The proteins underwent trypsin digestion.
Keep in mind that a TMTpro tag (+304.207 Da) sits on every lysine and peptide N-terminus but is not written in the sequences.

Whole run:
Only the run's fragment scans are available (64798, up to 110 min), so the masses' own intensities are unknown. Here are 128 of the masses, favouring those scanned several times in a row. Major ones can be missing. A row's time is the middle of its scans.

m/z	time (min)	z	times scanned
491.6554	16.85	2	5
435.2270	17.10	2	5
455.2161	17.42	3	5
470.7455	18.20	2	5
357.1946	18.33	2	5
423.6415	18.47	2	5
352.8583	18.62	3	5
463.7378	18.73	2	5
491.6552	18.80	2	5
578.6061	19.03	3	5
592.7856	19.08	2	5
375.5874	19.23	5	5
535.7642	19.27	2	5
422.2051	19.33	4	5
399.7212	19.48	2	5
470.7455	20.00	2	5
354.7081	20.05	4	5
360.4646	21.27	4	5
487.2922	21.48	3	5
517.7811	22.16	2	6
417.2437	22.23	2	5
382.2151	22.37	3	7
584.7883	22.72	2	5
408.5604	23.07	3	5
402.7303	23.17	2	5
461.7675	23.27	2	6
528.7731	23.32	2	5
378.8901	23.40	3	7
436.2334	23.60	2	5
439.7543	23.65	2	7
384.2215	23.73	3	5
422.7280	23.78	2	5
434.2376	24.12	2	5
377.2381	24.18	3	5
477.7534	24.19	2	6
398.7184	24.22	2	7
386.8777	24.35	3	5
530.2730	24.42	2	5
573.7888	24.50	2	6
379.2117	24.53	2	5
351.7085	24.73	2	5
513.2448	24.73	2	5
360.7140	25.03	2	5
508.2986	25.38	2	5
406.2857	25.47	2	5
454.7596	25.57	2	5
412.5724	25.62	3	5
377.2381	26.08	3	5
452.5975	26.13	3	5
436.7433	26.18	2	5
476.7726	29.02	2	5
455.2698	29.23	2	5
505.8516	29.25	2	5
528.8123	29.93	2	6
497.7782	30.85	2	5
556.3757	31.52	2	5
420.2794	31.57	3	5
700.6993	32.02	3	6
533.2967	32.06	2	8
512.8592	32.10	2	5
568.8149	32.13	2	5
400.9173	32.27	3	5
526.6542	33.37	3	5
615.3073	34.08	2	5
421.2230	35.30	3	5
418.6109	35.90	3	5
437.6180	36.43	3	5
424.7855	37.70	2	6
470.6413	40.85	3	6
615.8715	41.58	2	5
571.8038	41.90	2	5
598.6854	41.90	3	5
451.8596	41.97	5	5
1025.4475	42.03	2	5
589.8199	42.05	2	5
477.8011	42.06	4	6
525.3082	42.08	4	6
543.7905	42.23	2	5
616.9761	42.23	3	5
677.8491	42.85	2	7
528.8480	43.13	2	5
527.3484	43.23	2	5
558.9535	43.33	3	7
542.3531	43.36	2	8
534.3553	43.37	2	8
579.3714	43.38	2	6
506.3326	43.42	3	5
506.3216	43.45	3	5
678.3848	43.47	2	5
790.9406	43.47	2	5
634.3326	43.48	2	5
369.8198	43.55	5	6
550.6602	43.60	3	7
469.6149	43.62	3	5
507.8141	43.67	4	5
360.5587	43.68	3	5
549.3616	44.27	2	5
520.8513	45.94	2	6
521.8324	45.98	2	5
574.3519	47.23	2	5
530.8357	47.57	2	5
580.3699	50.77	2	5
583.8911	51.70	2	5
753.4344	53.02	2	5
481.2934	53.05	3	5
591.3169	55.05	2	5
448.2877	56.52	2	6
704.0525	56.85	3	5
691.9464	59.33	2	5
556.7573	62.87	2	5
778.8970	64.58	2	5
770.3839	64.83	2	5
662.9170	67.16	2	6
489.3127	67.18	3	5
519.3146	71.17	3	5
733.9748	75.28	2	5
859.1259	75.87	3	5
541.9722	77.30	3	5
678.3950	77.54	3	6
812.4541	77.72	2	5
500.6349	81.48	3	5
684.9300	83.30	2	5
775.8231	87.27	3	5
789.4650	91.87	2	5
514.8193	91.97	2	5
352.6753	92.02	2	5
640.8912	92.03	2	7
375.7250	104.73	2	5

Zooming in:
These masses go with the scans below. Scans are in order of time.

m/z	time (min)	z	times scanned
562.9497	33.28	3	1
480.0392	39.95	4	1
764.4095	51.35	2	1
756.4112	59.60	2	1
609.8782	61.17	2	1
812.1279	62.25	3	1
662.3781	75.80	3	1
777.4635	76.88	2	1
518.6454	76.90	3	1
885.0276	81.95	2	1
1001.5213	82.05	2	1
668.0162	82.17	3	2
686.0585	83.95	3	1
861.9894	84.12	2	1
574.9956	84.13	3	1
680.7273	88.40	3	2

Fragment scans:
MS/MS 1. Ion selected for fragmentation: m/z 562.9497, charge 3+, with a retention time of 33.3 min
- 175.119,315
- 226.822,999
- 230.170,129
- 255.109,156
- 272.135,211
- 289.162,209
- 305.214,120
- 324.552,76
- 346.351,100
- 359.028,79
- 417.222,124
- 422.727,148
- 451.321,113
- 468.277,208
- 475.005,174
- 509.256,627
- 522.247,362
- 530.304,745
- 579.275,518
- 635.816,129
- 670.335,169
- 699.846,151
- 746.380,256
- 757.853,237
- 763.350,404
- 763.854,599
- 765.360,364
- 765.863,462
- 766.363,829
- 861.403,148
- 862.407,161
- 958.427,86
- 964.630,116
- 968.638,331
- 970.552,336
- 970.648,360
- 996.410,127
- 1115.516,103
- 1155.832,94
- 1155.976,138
ID: YSN(deam)RDTDLQNR, firm, 99%
Peak assignments: 175.119 y1, 272.135 y2-NH3, 289.162 y2, 305.214 intact tag, 417.222 y3, 468.277 b1, 509.256 y8^2, 530.304 y4, 579.275 b7^2, 635.816 b8^2, 670.335 b3, 699.846 b9^2, 746.380 y6, 861.403 y7, 862.407 y7 M+1, 1115.516 y9-NH3

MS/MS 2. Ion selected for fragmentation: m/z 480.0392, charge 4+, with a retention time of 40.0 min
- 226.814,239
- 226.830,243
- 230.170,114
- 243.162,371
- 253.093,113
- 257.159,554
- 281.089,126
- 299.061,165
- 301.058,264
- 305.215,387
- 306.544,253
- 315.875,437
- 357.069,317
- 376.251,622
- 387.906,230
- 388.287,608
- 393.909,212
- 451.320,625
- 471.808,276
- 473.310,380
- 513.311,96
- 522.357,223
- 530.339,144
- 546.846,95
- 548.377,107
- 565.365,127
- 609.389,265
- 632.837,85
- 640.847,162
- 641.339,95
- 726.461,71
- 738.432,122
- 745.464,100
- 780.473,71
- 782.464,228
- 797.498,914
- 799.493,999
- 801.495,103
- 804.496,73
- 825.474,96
ID: AHKFSESAK, firm, 99%
Peak assignments: 257.159 b2^2, 305.215 intact tag, 315.875 b3^3, 376.251 b1, 393.909 b5^3, 451.320 y1, 473.310 b3^2, 513.311 b2, 522.357 y2, 546.846 b4^2, 609.389 y3, 738.432 y4

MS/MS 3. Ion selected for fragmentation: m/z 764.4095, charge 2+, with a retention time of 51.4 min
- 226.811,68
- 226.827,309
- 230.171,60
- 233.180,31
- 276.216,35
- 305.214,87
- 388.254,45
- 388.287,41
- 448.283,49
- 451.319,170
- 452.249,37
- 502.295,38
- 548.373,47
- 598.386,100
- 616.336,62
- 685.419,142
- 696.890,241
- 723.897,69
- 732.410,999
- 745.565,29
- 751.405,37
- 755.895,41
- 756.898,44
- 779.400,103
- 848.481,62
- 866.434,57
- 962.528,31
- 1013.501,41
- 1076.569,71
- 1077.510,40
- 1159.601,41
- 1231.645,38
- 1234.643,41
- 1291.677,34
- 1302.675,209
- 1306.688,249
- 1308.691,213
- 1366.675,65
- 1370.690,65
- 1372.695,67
ID: M(ox)NNYSFK, firm, 99%
Peak assignments: 305.214 intact tag, 451.319 y1, 452.249 b1, 502.295 b2-CH4SO, 598.386 y2, 616.336 b3-CH4SO, 685.419 y3, 732.410 prec-CH4SO^2, 755.895 prec-NH3^2, 779.400 b4-CH4SO, 848.481 y4, 866.434 b5-CH4SO, 962.528 y5, 1013.501 b6-CH4SO, 1076.569 y6

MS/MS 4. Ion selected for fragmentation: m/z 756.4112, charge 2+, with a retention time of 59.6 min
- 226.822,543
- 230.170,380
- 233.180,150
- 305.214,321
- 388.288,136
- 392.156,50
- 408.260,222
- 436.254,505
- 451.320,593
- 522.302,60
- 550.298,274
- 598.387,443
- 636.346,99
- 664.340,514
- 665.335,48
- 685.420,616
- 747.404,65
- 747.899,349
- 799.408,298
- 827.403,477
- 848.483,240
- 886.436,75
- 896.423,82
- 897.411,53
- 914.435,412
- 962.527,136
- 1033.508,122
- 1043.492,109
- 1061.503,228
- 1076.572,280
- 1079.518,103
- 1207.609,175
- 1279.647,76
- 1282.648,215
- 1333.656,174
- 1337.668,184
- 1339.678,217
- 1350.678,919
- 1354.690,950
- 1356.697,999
Compared with scan 3, the neutral mass is about 16.00 Da lighter. The peaks in common include scan 3's y1, y2, y3, y4, y5 and y6. Moved by the same mass: scan 3's b1 to 436.254.
ID: MNNYSFK, firm, 99%
Peak assignments: 305.214 intact tag, 392.156 int NNY, 408.260 a1, 436.254 b1, 451.320 y1, 522.302 a2, 550.298 b2, 598.387 y2, 636.346 a3, 664.340 b3, 685.420 y3, 747.404 prec-H2O^2, 747.899 prec-NH3^2, 799.408 a4, 827.403 b4, 848.483 y4, 886.436 a5, 896.423 b5-H2O, 897.411 b5-NH3, 914.435 b5, 962.527 y5, 1033.508 a6, 1043.492 b6-H2O, 1061.503 b6, 1076.572 y6

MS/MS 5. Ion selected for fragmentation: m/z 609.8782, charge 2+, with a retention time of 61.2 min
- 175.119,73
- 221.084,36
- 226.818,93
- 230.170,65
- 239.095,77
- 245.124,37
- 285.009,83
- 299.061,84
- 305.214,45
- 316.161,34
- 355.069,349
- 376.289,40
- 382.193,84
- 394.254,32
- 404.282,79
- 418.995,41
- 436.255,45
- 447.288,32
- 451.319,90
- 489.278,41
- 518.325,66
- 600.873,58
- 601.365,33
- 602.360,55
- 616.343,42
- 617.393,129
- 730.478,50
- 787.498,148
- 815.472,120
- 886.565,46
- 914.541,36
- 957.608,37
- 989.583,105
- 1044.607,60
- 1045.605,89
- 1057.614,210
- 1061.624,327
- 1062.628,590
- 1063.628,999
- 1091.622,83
ID: VNVLGVASR, firm, 99%
Peak assignments: 175.119 y1, 245.124 y2-NH3, 305.214 intact tag, 316.161 y3-NH3, 376.289 a1, 404.282 b1, 489.278 y5, 518.325 b2, 600.873 prec-H2O^2, 601.365 prec-NH3^2, 602.360 y6, 617.393 b3, 730.478 b4, 787.498 b5, 815.472 y8, 886.565 b6, 957.608 b7

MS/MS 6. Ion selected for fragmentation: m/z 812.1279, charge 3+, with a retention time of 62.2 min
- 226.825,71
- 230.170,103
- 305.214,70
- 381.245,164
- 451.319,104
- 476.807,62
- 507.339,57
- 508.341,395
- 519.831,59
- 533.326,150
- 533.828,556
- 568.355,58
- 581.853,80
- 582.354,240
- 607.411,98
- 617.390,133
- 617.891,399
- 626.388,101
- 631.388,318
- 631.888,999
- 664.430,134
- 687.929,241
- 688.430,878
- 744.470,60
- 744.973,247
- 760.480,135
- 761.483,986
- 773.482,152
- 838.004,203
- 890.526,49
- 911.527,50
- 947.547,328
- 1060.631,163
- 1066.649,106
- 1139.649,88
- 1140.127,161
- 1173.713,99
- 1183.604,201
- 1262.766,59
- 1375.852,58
ID: ISQWKPEATTNNIAPR, tentative, 60%
Peak assignments: 305.214 intact tag, 617.390 b5-H2O^2, 626.388 b5^2, 1183.604 y11
Probably mixed in: TKNNPVLIGEPGVGK (3+, m/z 812.50): 451.319 y1, 508.341 y2, 607.411 y3, 664.430 y4, 761.483 y5, 890.526 y6, 947.547 y7, 1060.631 y8, 1066.649 b4, 1173.713 y9, 1262.766 b6, 1375.852 b7

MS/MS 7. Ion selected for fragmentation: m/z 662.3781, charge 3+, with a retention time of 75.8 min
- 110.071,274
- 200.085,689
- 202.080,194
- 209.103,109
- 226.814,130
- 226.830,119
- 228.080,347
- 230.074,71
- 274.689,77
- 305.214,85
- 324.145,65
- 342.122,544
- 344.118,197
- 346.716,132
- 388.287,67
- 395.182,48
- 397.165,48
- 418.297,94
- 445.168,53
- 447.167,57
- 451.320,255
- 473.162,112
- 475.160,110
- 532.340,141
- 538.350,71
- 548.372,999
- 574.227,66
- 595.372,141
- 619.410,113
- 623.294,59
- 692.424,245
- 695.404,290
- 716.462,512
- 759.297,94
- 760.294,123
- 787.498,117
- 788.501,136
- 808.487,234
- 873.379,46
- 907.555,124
ID: LNYLVVGDDPGSK, firm, 99%
Peak assignments: 305.214 intact tag, 346.716 y4^2, 418.297 b1, 451.320 y1, 532.340 b2, 538.350 y2, 595.372 y3, 692.424 y4, 695.404 b3, 808.487 b4, 907.555 b5

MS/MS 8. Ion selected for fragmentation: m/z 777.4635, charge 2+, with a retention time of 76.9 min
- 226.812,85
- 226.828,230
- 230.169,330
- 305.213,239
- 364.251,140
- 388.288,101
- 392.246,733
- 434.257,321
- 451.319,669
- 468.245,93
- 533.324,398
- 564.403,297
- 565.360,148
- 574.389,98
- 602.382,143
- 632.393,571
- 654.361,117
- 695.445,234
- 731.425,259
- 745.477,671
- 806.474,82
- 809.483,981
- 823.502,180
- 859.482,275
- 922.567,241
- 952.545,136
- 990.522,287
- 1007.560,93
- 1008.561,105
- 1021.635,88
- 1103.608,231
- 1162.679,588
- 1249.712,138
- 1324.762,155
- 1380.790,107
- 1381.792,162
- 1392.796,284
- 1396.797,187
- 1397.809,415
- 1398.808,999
ID: SPLEQMLK, firm, 99%
Peak assignments: 305.213 intact tag, 364.251 a1, 392.246 b1, 451.319 y1, 468.245 int PLEQ, 564.403 y2, 574.389 a3, 602.382 b3, 695.445 y3, 731.425 b4, 806.474 y4-NH3, 823.502 y4, 859.482 b5, 952.545 y5, 990.522 b6, 1103.608 b7, 1162.679 y7
Probably mixed in: EVVLPFNK (2+, m/z 777.48): 533.324 b2, 565.360 y2, 632.393 b3, 745.477 b4, 809.483 y4, 922.567 y5, 1021.635 y6

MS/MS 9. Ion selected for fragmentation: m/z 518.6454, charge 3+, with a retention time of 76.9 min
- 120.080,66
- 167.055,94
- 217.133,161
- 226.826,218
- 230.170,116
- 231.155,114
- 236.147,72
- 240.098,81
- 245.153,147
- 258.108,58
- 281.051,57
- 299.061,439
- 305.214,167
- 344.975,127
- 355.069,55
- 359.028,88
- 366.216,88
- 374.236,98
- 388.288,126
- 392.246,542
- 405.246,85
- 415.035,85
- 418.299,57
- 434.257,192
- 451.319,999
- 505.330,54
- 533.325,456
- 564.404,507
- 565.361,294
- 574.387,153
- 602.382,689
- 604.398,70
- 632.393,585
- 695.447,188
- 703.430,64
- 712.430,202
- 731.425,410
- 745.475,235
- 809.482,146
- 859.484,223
Same neutral mass as scan 8, at another charge and at about the same time. Recurring here: that scan's b1, b3, b4, b5, y1, y2 and y3.
ID: SPLEQMLK, firm, 99%
Peak assignments: 240.098 int EQ-H2O, 258.108 int EQ, 305.214 intact tag, 392.246 b1, 451.319 y1, 564.404 y2, 574.387 a3, 602.382 b3, 695.447 y3, 703.430 a4, 731.425 b4, 859.484 b5
Probably mixed in: EVVLPFNK (3+, m/z 518.66): 533.325 b2, 565.361 y2, 632.393 b3, 712.430 y3, 745.475 b4, 809.482 y4

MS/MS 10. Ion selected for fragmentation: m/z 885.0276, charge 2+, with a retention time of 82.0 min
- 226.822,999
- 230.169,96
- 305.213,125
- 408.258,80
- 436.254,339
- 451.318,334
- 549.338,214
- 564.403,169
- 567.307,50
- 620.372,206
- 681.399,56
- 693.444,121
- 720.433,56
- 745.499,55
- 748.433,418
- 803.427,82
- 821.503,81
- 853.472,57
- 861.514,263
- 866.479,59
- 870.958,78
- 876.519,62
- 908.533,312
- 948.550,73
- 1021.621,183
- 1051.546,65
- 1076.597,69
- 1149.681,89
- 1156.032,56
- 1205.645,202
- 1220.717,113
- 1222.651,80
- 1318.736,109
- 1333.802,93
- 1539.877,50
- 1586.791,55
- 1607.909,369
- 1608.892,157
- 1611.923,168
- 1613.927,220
ID: MIAQISQELK, firm, 99%
Peak assignments: 305.213 intact tag, 408.258 a1, 436.254 b1, 451.318 y1, 549.338 b2, 564.403 y2, 620.372 b3, 693.444 y3, 720.433 a4, 748.433 b4, 821.503 y4, 861.514 b5, 876.519 prec-NH3^2, 908.533 y5, 948.550 b6, 1021.621 y6, 1076.597 b7, 1149.681 y7, 1205.645 b8, 1220.717 y8, 1318.736 b9, 1333.802 y9

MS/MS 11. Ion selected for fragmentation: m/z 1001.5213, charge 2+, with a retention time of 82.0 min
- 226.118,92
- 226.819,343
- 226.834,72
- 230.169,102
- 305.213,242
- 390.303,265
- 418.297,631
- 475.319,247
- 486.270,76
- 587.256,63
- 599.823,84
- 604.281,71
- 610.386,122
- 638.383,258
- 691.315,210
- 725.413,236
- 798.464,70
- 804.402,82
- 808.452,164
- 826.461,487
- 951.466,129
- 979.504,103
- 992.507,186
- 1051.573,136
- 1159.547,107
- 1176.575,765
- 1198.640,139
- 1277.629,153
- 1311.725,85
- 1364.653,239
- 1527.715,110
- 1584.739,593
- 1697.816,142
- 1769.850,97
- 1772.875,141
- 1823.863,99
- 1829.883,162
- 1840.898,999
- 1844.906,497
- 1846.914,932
ID: LGYSTPQFISNWER, firm, 99%
Peak assignments: 226.118 int PQ, 305.213 intact tag, 390.303 a1, 418.297 b1, 475.319 b2, 486.270 int PQFI, 587.256 y4-NH3, 604.281 y4, 610.386 a3, 638.383 b3, 691.315 y5, 725.413 b4, 798.464 a5, 804.402 y6, 808.452 b5-H2O, 826.461 b5, 951.466 y7, 992.507 prec-H2O^2, 1051.573 b7, 1159.547 y9-NH3, 1176.575 y9, 1198.640 b8, 1277.629 y10, 1311.725 b9, 1364.653 y11, 1527.715 y12, 1584.739 y13

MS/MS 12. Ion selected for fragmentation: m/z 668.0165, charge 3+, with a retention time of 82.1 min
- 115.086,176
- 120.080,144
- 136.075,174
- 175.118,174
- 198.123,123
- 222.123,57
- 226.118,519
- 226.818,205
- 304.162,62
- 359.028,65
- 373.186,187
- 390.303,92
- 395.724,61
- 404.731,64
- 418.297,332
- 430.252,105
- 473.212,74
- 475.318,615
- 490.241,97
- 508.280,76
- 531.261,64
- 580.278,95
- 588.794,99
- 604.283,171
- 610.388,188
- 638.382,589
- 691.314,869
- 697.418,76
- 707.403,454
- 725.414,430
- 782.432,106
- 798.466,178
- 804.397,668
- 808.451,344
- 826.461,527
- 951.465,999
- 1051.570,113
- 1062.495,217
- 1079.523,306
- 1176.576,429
Same neutral mass as scan 11, in a different charge state and at about the same time. The peaks in common include scan 11's b4, b5, b7, y4, y5, y6, y7 and y9.
ID: LGYSTPQFISNWER, firm, 99%
Peak assignments: 120.080 immonium F, 136.075 immonium Y, 175.118 y1, 198.123 int PQ-CO, 226.118 int PQ, 304.162 y2, 373.186 int PQF, 390.303 a1, 418.297 b1, 473.212 y3-NH3, 475.318 b2, 490.241 y3, 531.261 y8-H2O^2, 580.278 y9-NH3^2, 588.794 y9^2, 604.283 y4, 610.388 a3, 638.382 b3, 691.314 y5, 697.418 a4, 707.403 b4-H2O, 725.414 b4, 798.466 a5, 804.397 y6, 808.451 b5-H2O, 826.461 b5, 951.465 y7, 1051.570 b7, 1062.495 y8-NH3, 1079.523 y8, 1176.576 y9

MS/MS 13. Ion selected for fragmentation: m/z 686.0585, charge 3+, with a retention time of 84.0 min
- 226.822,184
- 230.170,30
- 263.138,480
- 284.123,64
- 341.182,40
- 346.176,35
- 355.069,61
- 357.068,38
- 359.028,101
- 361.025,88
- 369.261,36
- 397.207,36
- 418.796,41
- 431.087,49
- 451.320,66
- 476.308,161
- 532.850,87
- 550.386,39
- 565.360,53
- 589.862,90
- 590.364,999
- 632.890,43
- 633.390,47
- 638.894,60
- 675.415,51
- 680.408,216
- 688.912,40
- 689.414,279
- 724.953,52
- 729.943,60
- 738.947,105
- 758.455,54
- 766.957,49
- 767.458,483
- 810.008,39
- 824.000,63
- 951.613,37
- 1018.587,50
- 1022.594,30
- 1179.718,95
ID: KVDIDPTVGLM(ox)PF, firm, 99%
Peak assignments: 263.138 y2, 346.176 y3-CH4SO, 369.261 b1^2, 418.796 b2^2, 476.308 b3^2, 532.850 b4^2, 590.364 b5^2, 638.894 b6^2, 680.408 b7-H2O^2, 689.414 b7^2, 729.943 b8-H2O^2, 738.947 b8^2, 758.455 b9-H2O^2, 767.458 b9^2, 824.000 b10^2, 951.613 b3, 1179.718 b5

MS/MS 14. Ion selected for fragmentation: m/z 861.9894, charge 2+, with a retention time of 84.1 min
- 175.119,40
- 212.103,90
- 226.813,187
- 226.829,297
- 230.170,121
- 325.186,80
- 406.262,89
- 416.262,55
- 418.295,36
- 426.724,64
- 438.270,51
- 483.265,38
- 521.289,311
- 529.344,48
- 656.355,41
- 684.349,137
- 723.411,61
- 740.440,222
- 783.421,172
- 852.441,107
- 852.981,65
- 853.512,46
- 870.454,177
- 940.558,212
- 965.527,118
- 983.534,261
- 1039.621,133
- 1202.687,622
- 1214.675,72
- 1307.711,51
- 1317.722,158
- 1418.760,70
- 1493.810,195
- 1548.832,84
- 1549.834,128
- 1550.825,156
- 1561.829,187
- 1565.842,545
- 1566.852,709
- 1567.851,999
ID: TDYVSLPNLLAGR, firm, 99%
Peak assignments: 175.119 y1, 212.103 int PN, 325.186 int LPN, 406.262 b1, 416.262 y4, 438.270 int LPNL, 521.289 b2, 529.344 y5, 656.355 a3, 684.349 b3, 723.411 y7-NH3, 740.440 y7, 783.421 b4, 852.441 b5-H2O, 852.981 prec-H2O^2, 870.454 b5, 940.558 y9, 965.527 b6-H2O, 983.534 b6, 1039.621 y10, 1202.687 y11, 1307.711 b9, 1317.722 y12

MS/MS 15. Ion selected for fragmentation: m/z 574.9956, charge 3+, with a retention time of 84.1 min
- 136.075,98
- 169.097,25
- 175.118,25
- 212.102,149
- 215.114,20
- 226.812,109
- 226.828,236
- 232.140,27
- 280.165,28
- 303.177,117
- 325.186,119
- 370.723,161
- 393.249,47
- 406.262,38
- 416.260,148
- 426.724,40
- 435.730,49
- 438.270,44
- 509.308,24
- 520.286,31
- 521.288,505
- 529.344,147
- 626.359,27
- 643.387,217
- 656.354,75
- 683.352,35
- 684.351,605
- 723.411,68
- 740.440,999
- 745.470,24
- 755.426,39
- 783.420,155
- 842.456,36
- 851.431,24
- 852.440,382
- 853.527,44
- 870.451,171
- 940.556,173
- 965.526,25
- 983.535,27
The same neutral mass as scan 14, at another charge and at about the same time. Recurring here: scan 14's b4, b5, b6, y1, y4, y5, y7 and y9.
ID: TDYVSLPNLLAGR, firm, 99%
Peak assignments: 136.075 immonium Y, 175.118 y1, 212.102 int PN, 215.114 y2-NH3, 232.140 y2, 303.177 y3, 325.186 int LPN, 370.723 y7^2, 406.262 b1, 416.260 y4, 438.270 int LPNL, 509.308 int PNLLA, 521.288 b2, 529.344 y5, 626.359 y6-NH3, 643.387 y6, 656.354 a3, 684.351 b3, 723.411 y7-NH3, 740.440 y7, 755.426 a4, 783.420 b4, 842.456 a5, 852.440 b5-H2O, 853.527 y8, 870.451 b5, 940.556 y9, 965.526 b6-H2O, 983.535 b6

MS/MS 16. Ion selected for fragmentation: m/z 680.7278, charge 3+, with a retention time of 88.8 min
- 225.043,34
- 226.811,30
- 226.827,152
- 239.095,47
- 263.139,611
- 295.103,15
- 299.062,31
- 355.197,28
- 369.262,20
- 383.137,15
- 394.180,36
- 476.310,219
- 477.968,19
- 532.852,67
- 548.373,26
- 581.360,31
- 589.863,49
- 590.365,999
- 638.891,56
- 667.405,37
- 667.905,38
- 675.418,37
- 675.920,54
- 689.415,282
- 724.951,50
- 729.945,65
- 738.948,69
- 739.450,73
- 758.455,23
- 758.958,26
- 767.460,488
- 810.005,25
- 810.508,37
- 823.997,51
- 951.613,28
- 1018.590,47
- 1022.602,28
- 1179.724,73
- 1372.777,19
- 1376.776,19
Against scan 13, the neutral mass is about 15.99 Da lighter. Recurring here: that scan's b5, b5^2, b6^2, b7^2, b8^2, b9^2, b10^2 and y2.
ID: KVDIDPTVGLMPF, firm, 99%
Peak assignments: 263.139 y2, 355.197 int PTVG, 369.262 b1^2, 394.180 y3, 476.310 b3^2, 532.852 b4^2, 581.360 b5-H2O^2, 590.365 b5^2, 638.891 b6^2, 689.415 b7^2, 729.945 b8-H2O^2, 738.948 b8^2, 739.450 b8^2 M+1, 758.455 b9-H2O^2, 758.958 b9-H2O^2 M+1, 767.460 b9^2, 823.997 b10^2, 951.613 b3, 1179.724 b5

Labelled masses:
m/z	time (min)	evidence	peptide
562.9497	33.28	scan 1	YSN(deam)RDTDLQNR
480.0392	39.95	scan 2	AHKFSESAK
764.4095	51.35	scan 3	M(ox)NNYSFK
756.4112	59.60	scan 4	MNNYSFK
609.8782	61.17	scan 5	VNVLGVASR
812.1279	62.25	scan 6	ISQWKPEATTNNIAPR (uncertain)
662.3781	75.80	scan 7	LNYLVVGDDPGSK
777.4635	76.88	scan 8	SPLEQMLK
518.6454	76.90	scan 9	SPLEQMLK
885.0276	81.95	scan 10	MIAQISQELK
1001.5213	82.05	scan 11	LGYSTPQFISNWER
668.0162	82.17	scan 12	LGYSTPQFISNWER
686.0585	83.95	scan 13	KVDIDPTVGLM(ox)PF
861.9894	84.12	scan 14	TDYVSLPNLLAGR
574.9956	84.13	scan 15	TDYVSLPNLLAGR
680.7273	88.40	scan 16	KVDIDPTVGLMPF